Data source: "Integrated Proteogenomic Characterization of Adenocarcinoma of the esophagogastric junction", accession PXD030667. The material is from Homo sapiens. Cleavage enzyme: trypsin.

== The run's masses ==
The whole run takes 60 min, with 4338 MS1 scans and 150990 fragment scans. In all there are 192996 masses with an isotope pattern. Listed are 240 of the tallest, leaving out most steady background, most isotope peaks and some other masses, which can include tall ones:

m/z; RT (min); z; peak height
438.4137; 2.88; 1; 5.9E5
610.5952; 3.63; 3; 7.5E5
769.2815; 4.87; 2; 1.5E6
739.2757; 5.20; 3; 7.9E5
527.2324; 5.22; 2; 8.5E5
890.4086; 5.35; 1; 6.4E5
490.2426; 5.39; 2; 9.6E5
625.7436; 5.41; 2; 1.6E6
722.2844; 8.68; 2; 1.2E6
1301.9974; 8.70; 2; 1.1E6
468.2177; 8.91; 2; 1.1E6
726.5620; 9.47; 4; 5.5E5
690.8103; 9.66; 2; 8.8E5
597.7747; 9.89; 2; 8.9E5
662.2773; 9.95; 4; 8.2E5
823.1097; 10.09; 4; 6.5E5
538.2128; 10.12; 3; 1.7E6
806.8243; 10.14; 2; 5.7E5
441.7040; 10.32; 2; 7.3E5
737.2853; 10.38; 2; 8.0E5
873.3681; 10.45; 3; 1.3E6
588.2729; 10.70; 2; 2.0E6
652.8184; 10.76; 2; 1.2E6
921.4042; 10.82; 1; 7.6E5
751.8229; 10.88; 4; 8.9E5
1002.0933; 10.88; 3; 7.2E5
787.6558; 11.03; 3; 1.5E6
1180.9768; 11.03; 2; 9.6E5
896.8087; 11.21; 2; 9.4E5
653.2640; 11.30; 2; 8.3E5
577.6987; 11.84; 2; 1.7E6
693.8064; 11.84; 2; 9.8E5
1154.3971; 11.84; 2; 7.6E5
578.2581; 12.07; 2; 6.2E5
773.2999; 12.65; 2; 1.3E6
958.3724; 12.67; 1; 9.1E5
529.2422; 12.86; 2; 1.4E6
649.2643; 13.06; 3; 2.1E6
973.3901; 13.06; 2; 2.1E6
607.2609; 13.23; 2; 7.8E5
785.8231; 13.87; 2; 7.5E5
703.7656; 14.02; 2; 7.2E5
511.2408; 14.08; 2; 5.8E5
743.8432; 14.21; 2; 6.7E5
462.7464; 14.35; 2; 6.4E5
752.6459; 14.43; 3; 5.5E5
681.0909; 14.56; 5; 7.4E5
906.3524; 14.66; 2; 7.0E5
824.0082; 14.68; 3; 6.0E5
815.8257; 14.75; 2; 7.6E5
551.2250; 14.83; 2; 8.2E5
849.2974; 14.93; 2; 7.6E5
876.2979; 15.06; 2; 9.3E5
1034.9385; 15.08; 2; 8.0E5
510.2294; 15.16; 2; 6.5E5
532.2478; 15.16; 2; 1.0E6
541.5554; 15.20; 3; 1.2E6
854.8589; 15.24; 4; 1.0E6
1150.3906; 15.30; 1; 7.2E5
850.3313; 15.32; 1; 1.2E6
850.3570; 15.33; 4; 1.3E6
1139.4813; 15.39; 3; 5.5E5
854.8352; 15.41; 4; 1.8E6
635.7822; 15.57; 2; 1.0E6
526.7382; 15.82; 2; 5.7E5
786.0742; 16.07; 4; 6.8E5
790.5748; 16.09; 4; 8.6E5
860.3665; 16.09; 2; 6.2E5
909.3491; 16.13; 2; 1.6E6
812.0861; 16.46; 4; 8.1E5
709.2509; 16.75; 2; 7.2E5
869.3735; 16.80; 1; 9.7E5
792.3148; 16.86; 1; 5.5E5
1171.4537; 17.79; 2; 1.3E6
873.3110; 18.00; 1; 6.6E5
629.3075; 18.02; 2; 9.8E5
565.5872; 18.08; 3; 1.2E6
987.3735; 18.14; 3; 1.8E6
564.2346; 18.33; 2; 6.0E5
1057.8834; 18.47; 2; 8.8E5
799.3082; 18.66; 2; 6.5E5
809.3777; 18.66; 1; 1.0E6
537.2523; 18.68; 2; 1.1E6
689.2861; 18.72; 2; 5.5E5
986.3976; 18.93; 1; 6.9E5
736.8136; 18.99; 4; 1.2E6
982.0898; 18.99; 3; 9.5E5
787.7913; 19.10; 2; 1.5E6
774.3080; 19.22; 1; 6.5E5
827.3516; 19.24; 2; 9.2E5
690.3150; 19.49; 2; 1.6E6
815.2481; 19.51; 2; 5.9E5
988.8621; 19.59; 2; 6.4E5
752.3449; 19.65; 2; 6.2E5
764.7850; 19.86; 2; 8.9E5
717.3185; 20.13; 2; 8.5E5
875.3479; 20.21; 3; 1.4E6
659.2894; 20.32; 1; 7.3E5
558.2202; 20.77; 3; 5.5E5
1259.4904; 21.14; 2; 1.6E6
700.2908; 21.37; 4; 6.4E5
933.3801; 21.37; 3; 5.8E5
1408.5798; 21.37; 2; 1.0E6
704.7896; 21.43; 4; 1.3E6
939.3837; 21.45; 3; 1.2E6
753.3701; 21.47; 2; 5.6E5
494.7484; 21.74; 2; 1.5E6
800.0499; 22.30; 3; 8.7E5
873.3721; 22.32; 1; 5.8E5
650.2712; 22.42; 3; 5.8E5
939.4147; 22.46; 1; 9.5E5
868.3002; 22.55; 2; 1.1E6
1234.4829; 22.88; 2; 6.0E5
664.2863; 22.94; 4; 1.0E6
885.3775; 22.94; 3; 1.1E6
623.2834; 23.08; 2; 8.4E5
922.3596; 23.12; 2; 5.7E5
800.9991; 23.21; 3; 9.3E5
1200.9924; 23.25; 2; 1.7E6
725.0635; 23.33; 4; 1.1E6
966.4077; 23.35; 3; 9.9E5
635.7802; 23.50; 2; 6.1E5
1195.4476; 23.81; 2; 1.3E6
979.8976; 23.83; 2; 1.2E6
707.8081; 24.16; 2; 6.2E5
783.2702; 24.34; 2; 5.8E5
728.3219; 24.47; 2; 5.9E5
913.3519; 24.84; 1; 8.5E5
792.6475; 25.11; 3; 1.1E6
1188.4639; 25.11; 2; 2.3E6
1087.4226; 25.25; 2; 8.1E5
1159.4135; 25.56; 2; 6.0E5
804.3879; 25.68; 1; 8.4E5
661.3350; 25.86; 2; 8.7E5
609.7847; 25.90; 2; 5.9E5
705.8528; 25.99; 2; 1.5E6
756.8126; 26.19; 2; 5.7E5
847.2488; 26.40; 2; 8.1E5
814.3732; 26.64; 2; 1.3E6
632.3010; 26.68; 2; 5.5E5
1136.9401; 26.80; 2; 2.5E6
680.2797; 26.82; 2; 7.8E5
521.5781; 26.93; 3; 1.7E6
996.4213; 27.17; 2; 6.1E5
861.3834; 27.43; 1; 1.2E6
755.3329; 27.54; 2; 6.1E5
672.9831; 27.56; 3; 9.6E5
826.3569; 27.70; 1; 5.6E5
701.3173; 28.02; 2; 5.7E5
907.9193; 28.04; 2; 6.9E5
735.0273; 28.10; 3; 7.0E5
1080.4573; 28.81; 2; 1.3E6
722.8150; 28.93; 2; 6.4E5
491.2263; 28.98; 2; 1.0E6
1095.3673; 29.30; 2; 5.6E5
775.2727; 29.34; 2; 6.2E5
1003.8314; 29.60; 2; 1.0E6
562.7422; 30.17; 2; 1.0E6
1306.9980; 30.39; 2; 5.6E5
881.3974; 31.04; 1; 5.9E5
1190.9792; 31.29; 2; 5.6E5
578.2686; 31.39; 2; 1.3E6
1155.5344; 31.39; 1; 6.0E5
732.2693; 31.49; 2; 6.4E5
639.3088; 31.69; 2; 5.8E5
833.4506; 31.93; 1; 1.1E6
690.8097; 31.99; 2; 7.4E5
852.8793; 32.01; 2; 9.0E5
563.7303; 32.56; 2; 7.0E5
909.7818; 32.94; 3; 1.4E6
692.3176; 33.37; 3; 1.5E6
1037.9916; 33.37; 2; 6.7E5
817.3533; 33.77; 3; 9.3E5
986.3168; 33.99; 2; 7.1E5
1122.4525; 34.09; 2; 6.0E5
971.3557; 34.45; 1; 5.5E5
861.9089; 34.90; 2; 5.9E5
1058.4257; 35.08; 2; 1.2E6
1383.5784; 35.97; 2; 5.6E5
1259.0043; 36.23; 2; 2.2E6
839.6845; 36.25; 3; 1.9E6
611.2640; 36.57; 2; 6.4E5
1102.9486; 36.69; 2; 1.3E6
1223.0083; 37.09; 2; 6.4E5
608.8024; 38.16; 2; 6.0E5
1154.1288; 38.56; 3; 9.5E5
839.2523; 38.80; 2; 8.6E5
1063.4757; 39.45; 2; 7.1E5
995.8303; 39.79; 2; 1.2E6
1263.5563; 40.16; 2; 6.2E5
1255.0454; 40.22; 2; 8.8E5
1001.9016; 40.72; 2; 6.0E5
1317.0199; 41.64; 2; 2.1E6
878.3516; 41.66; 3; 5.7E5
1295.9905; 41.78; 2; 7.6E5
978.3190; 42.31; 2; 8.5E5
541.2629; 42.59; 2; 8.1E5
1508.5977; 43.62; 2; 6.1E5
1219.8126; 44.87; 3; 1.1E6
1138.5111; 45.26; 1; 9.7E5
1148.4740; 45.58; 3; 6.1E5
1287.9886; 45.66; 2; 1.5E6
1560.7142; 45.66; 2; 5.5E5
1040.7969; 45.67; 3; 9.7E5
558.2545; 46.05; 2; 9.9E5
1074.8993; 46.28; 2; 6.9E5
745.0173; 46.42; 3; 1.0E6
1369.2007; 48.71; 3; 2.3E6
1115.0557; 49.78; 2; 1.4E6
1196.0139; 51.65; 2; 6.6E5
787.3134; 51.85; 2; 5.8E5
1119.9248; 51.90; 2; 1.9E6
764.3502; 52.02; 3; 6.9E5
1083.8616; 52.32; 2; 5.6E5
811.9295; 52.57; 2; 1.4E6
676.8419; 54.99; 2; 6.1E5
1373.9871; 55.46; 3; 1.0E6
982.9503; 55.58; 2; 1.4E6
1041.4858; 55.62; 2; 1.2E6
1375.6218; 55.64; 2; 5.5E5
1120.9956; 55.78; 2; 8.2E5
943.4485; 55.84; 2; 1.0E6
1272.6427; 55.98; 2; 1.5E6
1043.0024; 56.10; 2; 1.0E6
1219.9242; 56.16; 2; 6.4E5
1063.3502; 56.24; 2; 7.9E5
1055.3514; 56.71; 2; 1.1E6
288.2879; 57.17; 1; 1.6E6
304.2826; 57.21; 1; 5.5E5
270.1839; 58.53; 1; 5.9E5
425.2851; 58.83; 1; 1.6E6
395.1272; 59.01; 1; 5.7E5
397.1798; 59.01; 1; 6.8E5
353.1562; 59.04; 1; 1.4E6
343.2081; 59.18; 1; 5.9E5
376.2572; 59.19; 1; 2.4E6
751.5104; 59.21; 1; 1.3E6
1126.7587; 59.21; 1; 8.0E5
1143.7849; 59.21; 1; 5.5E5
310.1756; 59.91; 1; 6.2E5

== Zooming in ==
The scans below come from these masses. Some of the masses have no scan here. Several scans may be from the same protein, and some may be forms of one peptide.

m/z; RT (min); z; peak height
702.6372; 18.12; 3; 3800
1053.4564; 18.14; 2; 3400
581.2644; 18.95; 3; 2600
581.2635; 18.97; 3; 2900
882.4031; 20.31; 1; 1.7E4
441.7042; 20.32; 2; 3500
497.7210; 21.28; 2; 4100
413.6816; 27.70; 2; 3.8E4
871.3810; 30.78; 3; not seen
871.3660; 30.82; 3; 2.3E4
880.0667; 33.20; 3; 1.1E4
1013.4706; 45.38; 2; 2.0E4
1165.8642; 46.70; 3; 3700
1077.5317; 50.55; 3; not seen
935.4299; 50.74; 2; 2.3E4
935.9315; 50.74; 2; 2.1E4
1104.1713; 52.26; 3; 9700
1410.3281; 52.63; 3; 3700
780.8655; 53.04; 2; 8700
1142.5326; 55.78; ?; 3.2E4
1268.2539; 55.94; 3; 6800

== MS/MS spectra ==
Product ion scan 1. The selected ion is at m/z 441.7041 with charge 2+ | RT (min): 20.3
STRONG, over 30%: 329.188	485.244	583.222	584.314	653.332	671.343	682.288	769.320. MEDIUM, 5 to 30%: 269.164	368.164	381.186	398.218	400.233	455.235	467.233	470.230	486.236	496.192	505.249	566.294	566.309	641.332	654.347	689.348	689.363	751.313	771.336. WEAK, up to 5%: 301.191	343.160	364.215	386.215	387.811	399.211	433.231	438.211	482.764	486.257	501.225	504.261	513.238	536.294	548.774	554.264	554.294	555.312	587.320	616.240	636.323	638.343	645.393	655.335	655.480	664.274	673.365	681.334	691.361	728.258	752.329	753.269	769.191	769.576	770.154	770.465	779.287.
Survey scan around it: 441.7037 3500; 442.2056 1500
Assignment: ISVSS(ph)PGR, firm
From: Protein phosphatase 1 regulatory subunit 37 (PPP1R37, O75864)
Ions assigned: y7-H3PO4 at 671.343, y7 at 769.320, y5-H3PO4 at 485.244, y6-H3PO4 at 584.314, y6 at 682.288, y5 at 583.222, y3 at 329.188, y4 at 496.192, y7-H2O at 751.313, y6-H2O at 664.274

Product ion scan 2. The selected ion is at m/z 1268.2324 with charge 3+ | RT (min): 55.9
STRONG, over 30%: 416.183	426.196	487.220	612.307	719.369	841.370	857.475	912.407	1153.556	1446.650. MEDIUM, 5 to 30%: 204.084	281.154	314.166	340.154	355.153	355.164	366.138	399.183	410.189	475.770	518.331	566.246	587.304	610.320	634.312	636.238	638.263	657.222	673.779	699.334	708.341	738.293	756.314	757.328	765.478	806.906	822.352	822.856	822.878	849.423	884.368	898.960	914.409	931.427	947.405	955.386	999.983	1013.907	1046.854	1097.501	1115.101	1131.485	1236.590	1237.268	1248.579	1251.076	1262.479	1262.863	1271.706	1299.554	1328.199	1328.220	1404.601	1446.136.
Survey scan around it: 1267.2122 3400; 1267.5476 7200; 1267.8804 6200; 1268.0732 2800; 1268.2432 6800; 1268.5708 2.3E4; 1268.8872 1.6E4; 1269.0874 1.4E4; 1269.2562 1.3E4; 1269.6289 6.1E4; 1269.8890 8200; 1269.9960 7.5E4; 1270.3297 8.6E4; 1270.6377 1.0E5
Assignment: (ac)-MEIAPQEAPPVPGADGDIEEAPAEAGSPSPAS(ph)PPADGR, fair; else (ac)-MEIAPQEAPPVPGADGDIEEAPAEAGSPS(ph)PASPPADGR, speculative
The peaks do not settle the modification site.
From: Protein phosphatase 1 regulatory subunit 37 (PPP1R37, O75864)
Ions assigned (best match): internal APQE at 426.196, b8 at 912.407, y6 at 612.307, b7 at 841.370, b4 at 487.220, b3 at 416.183, y17++ 13C at 822.856, y11++ at 566.246, y30++ at 1446.136, y17++ at 822.352, y9 at 947.405, y9-H3PO4 at 849.423, y27++ at 1299.554, y11 at 1131.485, y14++ at 673.779, y14-H3PO4 at 1248.579, y13++ at 638.263

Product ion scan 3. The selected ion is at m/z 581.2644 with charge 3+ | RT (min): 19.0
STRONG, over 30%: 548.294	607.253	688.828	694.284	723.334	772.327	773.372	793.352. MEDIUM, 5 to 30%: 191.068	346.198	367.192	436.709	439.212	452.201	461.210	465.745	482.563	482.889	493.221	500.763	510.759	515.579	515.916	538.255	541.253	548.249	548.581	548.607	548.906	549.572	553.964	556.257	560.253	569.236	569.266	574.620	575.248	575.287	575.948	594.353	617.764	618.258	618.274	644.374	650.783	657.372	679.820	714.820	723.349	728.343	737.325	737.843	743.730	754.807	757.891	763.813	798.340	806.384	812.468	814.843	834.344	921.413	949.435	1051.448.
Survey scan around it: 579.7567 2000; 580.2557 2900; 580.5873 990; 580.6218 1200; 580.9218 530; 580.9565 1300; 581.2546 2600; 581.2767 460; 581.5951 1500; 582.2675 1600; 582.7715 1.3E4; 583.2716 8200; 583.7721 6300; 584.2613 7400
Assignment: VVS(ph)PTKEQVSDTEDK, good; else VVSPT(ph)KEQVSDTEDK, speculative
The peaks do not settle the modification site.
From: Katanin-interacting protein (KATNIP, O60303)
Ions assigned (best match): y12++ at 688.828, y13++ at 772.327, y6 at 694.284, y5 at 607.253, y7 at 793.352, p-H3PO4+++ at 548.607, b8 at 949.435, y8 at 921.413, y13-NH3++ at 763.813, b6-H3PO4 at 594.353, y8++ at 461.210, y12-H2O++ at 679.820, b14++ at 798.340, y8-H2O++ at 452.201

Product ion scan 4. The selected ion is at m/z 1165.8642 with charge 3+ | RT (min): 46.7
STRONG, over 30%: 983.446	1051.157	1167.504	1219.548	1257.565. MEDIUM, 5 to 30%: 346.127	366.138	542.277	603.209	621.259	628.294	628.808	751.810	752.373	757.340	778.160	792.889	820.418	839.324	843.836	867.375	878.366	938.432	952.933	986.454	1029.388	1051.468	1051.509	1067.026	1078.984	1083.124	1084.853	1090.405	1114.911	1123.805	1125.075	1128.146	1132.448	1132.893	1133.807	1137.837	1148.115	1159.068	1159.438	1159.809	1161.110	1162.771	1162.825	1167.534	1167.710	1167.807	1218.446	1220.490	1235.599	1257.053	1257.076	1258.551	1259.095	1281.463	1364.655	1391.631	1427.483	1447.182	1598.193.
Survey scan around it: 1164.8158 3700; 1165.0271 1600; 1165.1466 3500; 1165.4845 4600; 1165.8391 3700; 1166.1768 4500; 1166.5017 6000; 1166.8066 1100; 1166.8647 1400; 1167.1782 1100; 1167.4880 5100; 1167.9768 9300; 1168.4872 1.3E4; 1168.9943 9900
Assignment: DETPC(cam)PALVPPTDSLGPGDRSPPGSPST(ph)PTEQR, speculative; else DETPC(cam)PALVPPTDSLGPGDRSPPGS(ph)PSTPTEQR, speculative; else DETPC(cam)PALVPPTDSLGPGDRSPPGSPS(ph)TPTEQR, speculative
The peaks do not settle the modification site.
From: Protein phosphatase 1 regulatory subunit 37 (PPP1R37, O75864), if the peptide is right
Ions assigned (best match): b9 at 983.446, y28++ at 1447.182, y24++ at 1257.076, b5 at 603.209, b3 at 346.127, y12-H3PO4 at 1235.599

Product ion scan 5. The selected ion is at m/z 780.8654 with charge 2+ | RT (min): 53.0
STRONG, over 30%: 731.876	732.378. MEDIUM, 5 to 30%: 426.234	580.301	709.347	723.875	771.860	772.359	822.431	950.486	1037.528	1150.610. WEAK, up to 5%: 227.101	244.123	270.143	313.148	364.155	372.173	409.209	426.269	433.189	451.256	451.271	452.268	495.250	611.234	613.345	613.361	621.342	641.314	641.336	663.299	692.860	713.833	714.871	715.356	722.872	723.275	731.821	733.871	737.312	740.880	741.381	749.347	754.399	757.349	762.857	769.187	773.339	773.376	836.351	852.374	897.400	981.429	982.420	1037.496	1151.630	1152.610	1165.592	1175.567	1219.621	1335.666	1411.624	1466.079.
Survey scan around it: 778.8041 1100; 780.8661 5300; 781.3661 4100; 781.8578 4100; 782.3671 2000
Assignment: KDS(ph)LSQLEEYLR, firm
From: Katanin-interacting protein (KATNIP, O60303)
Ions assigned: p-H3PO4++ 13C at 732.378, p-H3PO4++ at 731.876, p-NH3++ at 772.359, y6 at 822.431, y8 at 1037.528, y5 at 709.347, y7 at 950.486, b4-H3PO4 at 426.234, p-H2O++ at 771.860, y9 at 1150.610, y4 at 580.301, b3-H3PO4 at 313.148, b2-NH3 at 227.101, b8 at 981.429, y10-H3PO4 at 1219.621, b2 at 244.123, y3 at 451.271, b7 at 852.374, b5 at 611.234, internal LEE at 372.173, b7-H3PO4 at 754.399, b10-H3PO4 at 1175.567, b6-H3PO4 at 641.336

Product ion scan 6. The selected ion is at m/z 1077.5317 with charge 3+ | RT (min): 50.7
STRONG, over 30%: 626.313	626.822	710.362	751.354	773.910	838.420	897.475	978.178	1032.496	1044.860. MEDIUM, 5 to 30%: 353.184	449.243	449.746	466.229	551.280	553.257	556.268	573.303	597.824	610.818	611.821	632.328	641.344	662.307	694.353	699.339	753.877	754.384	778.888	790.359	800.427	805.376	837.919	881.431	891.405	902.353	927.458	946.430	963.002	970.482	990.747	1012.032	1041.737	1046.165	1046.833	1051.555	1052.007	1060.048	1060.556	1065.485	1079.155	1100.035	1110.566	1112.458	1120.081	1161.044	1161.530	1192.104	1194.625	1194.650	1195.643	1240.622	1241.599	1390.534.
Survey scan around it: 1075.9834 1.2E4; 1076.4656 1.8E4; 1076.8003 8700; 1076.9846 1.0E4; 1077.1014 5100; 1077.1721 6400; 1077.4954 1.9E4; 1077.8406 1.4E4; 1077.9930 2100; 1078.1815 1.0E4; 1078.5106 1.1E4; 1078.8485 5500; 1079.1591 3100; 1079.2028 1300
Assignment: AEPPASPTPPS(ph)PPPPPSPPASPSLPPAGAIDTR, fair; else AEPPASPTPPSPPPPPS(ph)PPASPSLPPAGAIDTR, speculative
The peaks do not settle the modification site.
From: Protein phosphatase 1 regulatory subunit 37 (PPP1R37, O75864)
Ions assigned (best match): y16++ at 773.910, y9 at 897.475, b8 at 751.354, p-H3PO4+++ at 1044.860, y22-NH3++ at 1051.555, y6 at 632.328, internal PPASPT at 551.280, y25++ at 1240.622, y12 13C at 1195.643, y12 at 1194.650, y13++ at 641.344, y12++ at 597.824, b6 at 553.257, y22++ 13C at 1060.556, b11 at 1112.458, y9++ 13C at 449.746, y24++ at 1192.104, y9++ at 449.243, y20++ at 963.002, y8 at 800.427, b10-H2O at 927.458, y22++ at 1060.048, b5 at 466.229, internal PPPPPS at 573.303

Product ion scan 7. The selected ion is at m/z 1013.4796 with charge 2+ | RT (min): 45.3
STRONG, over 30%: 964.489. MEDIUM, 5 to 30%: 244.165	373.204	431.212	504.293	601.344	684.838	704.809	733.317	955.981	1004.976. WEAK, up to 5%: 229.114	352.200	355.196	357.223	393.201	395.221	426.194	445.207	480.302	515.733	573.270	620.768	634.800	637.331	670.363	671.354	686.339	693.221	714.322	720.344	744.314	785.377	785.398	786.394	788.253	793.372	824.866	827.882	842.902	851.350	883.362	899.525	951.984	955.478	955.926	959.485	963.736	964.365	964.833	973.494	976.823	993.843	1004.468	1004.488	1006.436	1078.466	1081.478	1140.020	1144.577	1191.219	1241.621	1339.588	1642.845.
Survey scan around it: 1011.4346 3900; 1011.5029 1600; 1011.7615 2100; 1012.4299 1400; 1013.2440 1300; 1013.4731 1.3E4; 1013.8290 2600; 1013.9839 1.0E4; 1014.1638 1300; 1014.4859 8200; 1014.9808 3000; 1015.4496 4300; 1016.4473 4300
Assignment: RVTFPS(ph)DEDIVSGAVEPK, firm
From: Protein phosphatase 1 regulatory subunit 37 (PPP1R37, O75864)
Ions assigned: p-H3PO4++ at 964.489, b4 at 504.293, y2 at 244.165, b5 at 601.344, p-NH3++ at 1004.976, b12-H2O++ at 704.809, b13-H2O++ at 733.317, y3 at 373.204, y9 at 899.525, p-H2O++ at 1004.468, b3 at 357.223, b10++ at 620.768, b7 at 883.362, b6-H3PO4 at 670.363, b11-H3PO4 at 1241.621, y15-H3PO4++ at 786.394, y3-H2O at 355.196, b11 at 1339.588, b7-H3PO4 at 785.398, b16-H3PO4++ at 842.902

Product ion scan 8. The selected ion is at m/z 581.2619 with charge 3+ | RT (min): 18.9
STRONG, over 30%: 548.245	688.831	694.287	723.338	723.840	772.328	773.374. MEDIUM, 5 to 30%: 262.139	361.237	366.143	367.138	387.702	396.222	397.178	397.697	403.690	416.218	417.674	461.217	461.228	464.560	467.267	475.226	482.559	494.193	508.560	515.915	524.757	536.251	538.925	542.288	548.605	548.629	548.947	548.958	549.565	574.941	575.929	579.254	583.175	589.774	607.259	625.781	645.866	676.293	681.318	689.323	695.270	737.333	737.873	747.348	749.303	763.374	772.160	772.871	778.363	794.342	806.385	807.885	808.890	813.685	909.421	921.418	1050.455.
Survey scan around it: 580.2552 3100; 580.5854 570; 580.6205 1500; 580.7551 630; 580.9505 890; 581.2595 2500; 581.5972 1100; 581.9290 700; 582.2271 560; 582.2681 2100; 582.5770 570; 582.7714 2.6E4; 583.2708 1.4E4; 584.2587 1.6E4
Same precursor as scan 3 and at about the same time. The peaks in common include that scan's y5, y6, y8, y8++, y12++ and y13++.
Assignment: VVS(ph)PTKEQVSDTEDK, firm
From: Katanin-interacting protein (KATNIP, O60303)
Ions assigned: y13++ at 772.328, y6 at 694.287, y13-H3PO4++ 13C at 723.840, y12++ at 688.831, y13-H3PO4++ at 723.338, y14+++ at 548.245, y5 at 607.259, p-H3PO4+++ at 548.605, b3 at 366.143, y14-H3PO4++ at 772.871, y8++ at 461.217, y10++ at 589.774, b9++ at 524.757, y8 at 921.418, y7++ at 397.178, y2 at 262.139, y9 at 1050.455, b11++ at 625.781, b8++ at 475.226

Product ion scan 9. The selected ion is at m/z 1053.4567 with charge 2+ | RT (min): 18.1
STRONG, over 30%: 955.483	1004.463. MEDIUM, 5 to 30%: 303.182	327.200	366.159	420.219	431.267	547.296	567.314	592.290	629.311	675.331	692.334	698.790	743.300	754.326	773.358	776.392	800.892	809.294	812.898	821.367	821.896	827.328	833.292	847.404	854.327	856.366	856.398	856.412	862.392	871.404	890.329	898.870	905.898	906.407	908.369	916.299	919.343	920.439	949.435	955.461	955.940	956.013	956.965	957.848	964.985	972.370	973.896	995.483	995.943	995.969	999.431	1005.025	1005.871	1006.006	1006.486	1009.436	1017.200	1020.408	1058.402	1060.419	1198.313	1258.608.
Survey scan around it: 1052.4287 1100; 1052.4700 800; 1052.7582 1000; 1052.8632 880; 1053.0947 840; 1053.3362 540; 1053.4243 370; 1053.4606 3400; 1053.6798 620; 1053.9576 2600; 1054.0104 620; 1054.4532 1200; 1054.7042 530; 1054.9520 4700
Assignment: VVS(ph)PTKEQVS(ph)DTEDKQR, good
From: Katanin-interacting protein (KATNIP, O60303)
Ions assigned: p-H3PO4++ at 1004.463, y8 at 1058.402, y3 at 431.267, y13-H3PO4++ at 773.358, b7 at 821.367, b6 at 692.334, y11-H2O++ at 698.790, y14-H3PO4++ at 821.896, y14-NH3++ at 862.392, b8 at 949.435, y2 at 303.182, y5 at 675.331, y6 at 776.392, internal PTK at 327.200

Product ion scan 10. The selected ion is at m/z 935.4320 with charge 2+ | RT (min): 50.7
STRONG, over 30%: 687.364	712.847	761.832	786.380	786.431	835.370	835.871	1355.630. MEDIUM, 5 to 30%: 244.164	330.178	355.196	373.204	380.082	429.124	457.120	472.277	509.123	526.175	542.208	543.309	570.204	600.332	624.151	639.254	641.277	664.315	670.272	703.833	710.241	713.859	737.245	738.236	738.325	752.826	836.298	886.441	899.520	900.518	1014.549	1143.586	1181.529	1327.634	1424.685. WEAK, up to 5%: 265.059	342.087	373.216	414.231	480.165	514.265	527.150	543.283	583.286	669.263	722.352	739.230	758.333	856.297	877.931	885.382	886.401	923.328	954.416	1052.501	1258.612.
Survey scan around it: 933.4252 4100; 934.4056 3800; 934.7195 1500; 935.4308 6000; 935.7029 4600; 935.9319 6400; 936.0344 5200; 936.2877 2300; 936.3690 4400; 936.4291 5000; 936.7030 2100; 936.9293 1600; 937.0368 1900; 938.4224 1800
Relative to scan 7, this peptide measures about 156.10 Da lighter. The peaks in common include scan 7's y2, y3 and y9.
Assignment: VTFPS(ph)DEDIVSGAVEPK, firm
From: Protein phosphatase 1 regulatory subunit 37 (PPP1R37, O75864)
Ions assigned: y14++ at 761.832, y7 at 687.364, y8 at 786.431, y14-H3PO4++ at 712.847, y15++ 13C at 835.871, y15++ at 835.370, y15-H3PO4++ at 786.380, y6 at 600.332, y2 at 244.164, y3-H2O at 355.196, y9 at 899.520, y14-H3PO4 at 1424.685, internal PS(ph)DED at 624.151, internal PS(ph)DE at 509.123, y5 at 543.309, b3-H2O at 330.178, y11 at 1143.586, p-H3PO4++ at 886.441, internal PS(ph)D at 380.082, y13-H3PO4++ at 664.315, y10 at 1014.549, y13-H3PO4 at 1327.634, y3 at 373.204, y4 at 472.277, y14-H2O++ at 752.826, y12 at 1258.612, b7-H3PO4 at 758.333, internal PS(ph) at 265.059, internal FPS(ph)D at 527.150, b7 at 856.297, b5-H3PO4 at 514.265

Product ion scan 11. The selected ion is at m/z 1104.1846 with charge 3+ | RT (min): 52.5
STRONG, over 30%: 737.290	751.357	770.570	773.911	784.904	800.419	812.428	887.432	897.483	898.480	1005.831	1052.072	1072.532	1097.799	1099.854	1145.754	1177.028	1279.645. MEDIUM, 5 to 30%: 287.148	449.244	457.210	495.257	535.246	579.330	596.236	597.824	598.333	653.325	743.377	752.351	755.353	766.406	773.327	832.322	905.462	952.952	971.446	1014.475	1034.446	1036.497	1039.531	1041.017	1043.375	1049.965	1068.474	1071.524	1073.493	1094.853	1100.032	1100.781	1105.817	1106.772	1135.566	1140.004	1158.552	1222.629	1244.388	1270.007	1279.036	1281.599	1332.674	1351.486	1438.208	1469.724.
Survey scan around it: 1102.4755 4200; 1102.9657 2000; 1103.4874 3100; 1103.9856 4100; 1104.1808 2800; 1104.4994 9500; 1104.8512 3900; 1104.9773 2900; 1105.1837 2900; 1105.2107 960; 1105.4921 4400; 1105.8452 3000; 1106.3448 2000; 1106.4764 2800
Assignment: AEPPASPTPPS(ph)PPPPPS(ph)PPASPSLPPAGAIDTR, tentative
From: Protein phosphatase 1 regulatory subunit 37 (PPP1R37, O75864), if the peptide is right
Ions assigned: y16++ at 773.911, b8 at 751.357, y8 at 800.419, y9 at 897.483, y19-H3PO4++ at 905.462, b6-H2O at 535.246, y12++ at 597.824, y22++ at 1100.032, p-H3PO4+++ at 1071.524, y9++ at 449.244, b11-H3PO4 at 1014.475

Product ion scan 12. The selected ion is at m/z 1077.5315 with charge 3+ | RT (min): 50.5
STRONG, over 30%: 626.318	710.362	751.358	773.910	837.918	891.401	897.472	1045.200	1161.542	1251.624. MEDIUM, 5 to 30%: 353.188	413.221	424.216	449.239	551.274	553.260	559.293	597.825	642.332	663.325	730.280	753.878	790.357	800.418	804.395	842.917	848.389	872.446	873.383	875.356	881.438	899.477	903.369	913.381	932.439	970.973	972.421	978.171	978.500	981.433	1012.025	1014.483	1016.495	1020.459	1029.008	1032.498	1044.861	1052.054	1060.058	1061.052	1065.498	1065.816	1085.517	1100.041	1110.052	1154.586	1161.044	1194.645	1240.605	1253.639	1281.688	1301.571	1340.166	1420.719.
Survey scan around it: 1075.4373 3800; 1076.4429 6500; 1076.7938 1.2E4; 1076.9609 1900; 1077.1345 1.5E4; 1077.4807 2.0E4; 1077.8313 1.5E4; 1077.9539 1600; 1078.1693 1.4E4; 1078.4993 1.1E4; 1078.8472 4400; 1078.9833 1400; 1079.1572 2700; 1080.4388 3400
Assignment: AEPPASPTPPSPPPPPS(ph)PPASPSLPPAGAIDTR, good
From: Protein phosphatase 1 regulatory subunit 37 (PPP1R37, O75864)
Ions assigned: y9 at 897.472, y16++ at 773.910, b8 at 751.358, b11 at 1032.498, y12++ at 597.825, y22++ at 1100.041, y9++ at 449.239, y12 at 1194.645, y25++ at 1240.605, b6 at 553.260, y13 at 1281.688, p-H3PO4+++ at 1044.861, b15 at 1420.719, b11-H2O at 1014.483, y8 at 800.418

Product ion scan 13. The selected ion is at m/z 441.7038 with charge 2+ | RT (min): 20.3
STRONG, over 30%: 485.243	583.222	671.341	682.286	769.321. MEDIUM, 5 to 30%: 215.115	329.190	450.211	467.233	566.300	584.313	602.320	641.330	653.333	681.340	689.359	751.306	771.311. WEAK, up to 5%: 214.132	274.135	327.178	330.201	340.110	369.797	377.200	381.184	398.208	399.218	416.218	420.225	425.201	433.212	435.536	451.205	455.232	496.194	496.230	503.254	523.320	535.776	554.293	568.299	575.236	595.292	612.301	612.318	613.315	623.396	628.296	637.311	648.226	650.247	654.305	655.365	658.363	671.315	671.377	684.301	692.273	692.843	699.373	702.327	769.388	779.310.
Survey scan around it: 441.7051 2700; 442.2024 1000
Same precursor as scan 1 and at about the same time. The peaks in common include scan 1's y3, y4, y5, y6 and y7.
Assignment: ISVSS(ph)PGR, fair; else ISVS(ph)SPGR, speculative
The peaks do not settle the modification site.
From: Protein phosphatase 1 regulatory subunit 37 (PPP1R37, O75864)
Ions assigned (best match): y7 at 769.321, y7-H3PO4 at 671.341, y5-H3PO4 at 485.243, y5 at 583.222, y6 at 682.286, y6-H3PO4 at 584.313, y3 at 329.190, y7-H2O at 751.306, y2-NH3 at 215.115, y4-H3PO4 at 398.208, y4 at 496.194

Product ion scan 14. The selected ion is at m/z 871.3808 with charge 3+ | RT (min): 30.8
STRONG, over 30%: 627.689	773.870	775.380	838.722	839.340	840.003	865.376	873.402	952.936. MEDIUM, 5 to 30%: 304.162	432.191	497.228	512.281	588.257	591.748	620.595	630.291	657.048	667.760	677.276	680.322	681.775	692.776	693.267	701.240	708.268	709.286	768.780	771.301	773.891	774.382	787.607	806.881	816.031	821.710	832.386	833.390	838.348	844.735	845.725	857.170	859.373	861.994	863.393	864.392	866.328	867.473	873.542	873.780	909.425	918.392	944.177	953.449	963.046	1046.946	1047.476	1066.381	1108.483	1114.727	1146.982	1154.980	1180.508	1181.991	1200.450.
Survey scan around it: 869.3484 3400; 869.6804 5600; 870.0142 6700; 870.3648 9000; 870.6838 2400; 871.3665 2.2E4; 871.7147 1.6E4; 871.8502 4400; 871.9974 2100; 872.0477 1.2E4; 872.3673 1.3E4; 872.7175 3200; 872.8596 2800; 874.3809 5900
Assignment: RPS(ph)TADGEGDERPFTQAGLGADER, tentative; else RPST(ph)ADGEGDERPFTQAGLGADER, speculative
The peaks do not settle the modification site.
From: Katanin-interacting protein (KATNIP, O60303), if the peptide is right
Ions assigned (best match): p-H2O+++ at 865.376, p-H3PO4+++ at 838.722, y18++ at 952.936, y14++ at 773.891, y2 at 304.162, b22++ at 1154.980, b10 at 1066.381, b6 at 708.268, b12-NH3++ at 667.760

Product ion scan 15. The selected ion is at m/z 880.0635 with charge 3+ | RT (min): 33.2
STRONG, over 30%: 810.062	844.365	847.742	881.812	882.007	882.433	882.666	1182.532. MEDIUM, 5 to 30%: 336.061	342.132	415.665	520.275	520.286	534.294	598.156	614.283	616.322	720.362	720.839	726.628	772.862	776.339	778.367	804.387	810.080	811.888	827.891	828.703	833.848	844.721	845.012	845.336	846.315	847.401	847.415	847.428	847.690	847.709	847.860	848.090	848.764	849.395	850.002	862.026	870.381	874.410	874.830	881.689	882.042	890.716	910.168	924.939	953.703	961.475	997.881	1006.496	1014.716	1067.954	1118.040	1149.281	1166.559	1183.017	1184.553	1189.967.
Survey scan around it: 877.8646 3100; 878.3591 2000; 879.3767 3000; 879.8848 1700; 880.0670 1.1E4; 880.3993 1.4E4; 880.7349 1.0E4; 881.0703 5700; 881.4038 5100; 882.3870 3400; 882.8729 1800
Assignment: not identified

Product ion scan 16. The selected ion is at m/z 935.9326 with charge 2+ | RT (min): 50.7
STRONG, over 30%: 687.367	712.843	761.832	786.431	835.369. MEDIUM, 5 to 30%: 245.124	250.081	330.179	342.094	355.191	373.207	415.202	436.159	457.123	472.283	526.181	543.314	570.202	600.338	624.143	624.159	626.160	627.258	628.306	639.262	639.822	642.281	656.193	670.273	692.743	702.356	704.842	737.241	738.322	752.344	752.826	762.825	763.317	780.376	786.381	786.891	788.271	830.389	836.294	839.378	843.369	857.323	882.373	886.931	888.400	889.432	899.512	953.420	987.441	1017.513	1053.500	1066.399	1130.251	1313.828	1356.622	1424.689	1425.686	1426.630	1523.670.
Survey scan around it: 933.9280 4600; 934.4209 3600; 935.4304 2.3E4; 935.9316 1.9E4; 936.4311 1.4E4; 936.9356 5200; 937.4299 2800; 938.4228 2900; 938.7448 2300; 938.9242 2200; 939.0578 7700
Assignment: VTFPS(ph)DEDIVSGAVEPK as its M+1 isotope, firm
From: Protein phosphatase 1 regulatory subunit 37 (PPP1R37, O75864)
Ions assigned: y14++ at 761.832, y14-H3PO4++ at 712.843, y7 at 687.367, y8 at 786.431, y15++ at 835.369, y14-H3PO4 13C at 1425.686, y3 at 373.207, y15-H3PO4++ at 786.381, b3-H2O at 330.179, y9 at 899.512, y3-H2O at 355.191, y14-H3PO4 at 1424.689, y14-H2O++ at 752.826, y6 at 600.338, internal PS(ph)DEDI at 737.241, y4 at 472.283, y5 at 543.314, b9-H2O at 1066.399

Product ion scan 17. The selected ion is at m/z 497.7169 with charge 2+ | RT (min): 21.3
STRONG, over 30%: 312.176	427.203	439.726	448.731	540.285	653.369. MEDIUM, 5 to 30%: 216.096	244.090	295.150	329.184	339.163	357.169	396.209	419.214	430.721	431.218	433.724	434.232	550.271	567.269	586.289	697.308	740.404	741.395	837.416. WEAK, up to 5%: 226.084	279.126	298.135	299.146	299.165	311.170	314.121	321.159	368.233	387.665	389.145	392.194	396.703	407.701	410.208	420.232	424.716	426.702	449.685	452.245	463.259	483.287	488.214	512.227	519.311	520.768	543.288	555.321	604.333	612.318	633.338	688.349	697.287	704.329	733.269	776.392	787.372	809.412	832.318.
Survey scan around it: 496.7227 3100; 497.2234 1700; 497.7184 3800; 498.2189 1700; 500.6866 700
Assignment: S(ph)SSILDHR, tentative; else SS(ph)SILDHR, speculative
The peaks do not settle the modification site.
From: Dual specificity protein phosphatase 12 (DUSP12, Q9UNI6)
Ions assigned (best match): y4 at 540.285, p-H3PO4++ at 448.731, y5 at 653.369, y2 at 312.176, y3 at 427.203, y6 at 740.404, b3-H3PO4 at 244.090, y2-NH3 at 295.150

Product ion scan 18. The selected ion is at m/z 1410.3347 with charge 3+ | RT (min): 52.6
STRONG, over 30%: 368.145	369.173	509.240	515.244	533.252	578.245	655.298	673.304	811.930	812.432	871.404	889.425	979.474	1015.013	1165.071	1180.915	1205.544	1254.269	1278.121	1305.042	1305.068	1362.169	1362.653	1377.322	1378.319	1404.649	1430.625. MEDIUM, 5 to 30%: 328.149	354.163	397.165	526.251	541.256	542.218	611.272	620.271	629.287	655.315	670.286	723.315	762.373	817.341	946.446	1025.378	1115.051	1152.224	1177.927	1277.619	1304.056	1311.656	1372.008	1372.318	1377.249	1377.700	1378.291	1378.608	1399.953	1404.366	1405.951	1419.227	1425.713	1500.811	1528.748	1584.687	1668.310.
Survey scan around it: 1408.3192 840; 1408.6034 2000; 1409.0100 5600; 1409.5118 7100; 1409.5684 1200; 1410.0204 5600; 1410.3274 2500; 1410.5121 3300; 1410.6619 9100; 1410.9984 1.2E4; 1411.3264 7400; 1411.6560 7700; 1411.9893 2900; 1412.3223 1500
Assignment: unknown

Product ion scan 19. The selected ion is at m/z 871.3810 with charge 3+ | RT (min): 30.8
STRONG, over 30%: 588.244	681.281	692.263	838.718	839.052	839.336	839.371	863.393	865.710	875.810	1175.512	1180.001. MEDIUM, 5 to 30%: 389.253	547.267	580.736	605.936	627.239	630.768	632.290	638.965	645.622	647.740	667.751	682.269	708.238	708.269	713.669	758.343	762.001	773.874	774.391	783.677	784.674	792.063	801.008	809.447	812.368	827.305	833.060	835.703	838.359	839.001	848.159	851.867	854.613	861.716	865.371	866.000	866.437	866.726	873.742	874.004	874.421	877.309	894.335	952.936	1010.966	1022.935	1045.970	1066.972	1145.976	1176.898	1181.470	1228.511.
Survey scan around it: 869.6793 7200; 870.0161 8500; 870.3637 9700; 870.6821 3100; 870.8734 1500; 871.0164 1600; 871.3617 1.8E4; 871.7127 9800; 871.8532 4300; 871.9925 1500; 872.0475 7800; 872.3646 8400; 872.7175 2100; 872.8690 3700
Assignment: RPST(ph)ADGEGDERPFTQAGLGADER, tentative; else RPS(ph)TADGEGDERPFTQAGLGADER, tentative
The peaks do not settle the modification site.
From: Katanin-interacting protein (KATNIP, O60303)
Ions assigned (best match): p-NH3+++ at 865.710, y22++ at 1180.001, p-H3PO4+++ at 838.718, b6 at 708.269, y18++ at 952.936, p-H2O+++ at 865.371, b8-NH3 at 877.309, b22-H2O++ at 1145.976, y14++ at 773.874, y20++ at 1045.970, y23++ at 1228.511, b12-NH3++ at 667.751, b8 at 894.335

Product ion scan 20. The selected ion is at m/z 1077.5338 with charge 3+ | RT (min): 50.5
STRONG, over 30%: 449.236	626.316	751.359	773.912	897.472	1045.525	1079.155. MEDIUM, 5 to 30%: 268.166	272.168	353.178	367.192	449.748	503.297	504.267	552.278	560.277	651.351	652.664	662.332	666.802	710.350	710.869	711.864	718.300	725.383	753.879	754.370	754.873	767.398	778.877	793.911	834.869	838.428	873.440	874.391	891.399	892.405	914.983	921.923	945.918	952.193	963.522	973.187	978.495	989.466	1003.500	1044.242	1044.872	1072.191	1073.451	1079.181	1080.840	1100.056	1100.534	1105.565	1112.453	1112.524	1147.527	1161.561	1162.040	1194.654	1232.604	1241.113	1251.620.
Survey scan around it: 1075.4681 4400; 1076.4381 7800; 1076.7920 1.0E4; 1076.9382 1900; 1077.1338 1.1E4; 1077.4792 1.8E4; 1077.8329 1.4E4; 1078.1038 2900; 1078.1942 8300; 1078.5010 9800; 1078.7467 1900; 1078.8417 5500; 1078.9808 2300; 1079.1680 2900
Assignment: AEPPASPTPPSPPPPPS(ph)PPASPSLPPAGAIDTR, tentative; else AEPPASPTPPS(ph)PPPPPSPPASPSLPPAGAIDTR, speculative
The peaks do not settle the modification site.
From: Protein phosphatase 1 regulatory subunit 37 (PPP1R37, O75864), if the peptide is right
Ions assigned (best match): y16++ at 773.912, b8 at 751.359, y9 at 897.472, y9++ at 449.236, p-H3PO4+++ at 1044.872, y12 at 1194.654, y22++ at 1100.056, internal PPAS at 353.178, y15++ at 725.383

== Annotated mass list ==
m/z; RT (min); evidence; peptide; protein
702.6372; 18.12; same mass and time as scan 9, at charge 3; VVS(ph)PTKEQVS(ph)DTEDKQR; KATNIP
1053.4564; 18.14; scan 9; VVS(ph)PTKEQVS(ph)DTEDKQR; KATNIP
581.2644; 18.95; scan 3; VVS(ph)PTKEQVSDTEDK (site uncertain); KATNIP
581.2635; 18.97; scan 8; VVS(ph)PTKEQVSDTEDK; KATNIP
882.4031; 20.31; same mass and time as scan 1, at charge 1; ISVSS(ph)PGR; PPP1R37
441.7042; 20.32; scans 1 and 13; ISVSS(ph)PGR; PPP1R37
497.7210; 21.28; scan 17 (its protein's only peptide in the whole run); S(ph)SSILDHR (site uncertain); DUSP12 (rests on one peptide)
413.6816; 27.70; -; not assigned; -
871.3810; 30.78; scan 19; RPST(ph)ADGEGDERPFTQAGLGADER (site uncertain); KATNIP
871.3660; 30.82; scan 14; RPS(ph)TADGEGDERPFTQAGLGADER (only a guess); KATNIP, if the peptide is right
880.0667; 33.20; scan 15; not assigned; -
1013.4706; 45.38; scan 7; RVTFPS(ph)DEDIVSGAVEPK; PPP1R37
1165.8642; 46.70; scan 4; DETPC(cam)PALVPPTDSLGPGDRSPPGSPST(ph)PTEQR (only a guess); PPP1R37, if the peptide is right
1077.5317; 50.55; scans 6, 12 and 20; AEPPASPTPPSPPPPPS(ph)PPASPSLPPAGAIDTR; PPP1R37
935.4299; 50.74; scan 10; VTFPS(ph)DEDIVSGAVEPK; PPP1R37
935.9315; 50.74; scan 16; VTFPS(ph)DEDIVSGAVEPK as its M+1 isotope; PPP1R37
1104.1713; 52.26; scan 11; AEPPASPTPPS(ph)PPPPPS(ph)PPASPSLPPAGAIDTR (uncertain); PPP1R37, if the peptide is right
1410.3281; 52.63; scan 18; not assigned; -
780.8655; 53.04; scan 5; KDS(ph)LSQLEEYLR; KATNIP
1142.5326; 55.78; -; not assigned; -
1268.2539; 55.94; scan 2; (ac)-MEIAPQEAPPVPGADGDIEEAPAEAGSPSPAS(ph)PPADGR (site uncertain); PPP1R37

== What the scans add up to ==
- Scans 1, 2, 6, 7, 10, 12, 13 and 16: 5 peptides of Protein phosphatase 1 regulatory subunit 37 (PPP1R37, O75864). These scans cover residues 1-38, 45-62, 557-564 and 581-613 of its 691 residues. Scans 4, 11 and 20 may belong here too.
- Scans 3, 5, 8, 9 and 19: 4 peptides of Katanin-interacting protein (KATNIP, O60303). These scans cover residues 451-467, 689-700 and 1161-1184 of its 1618 residues. Scan 14 may belong here too.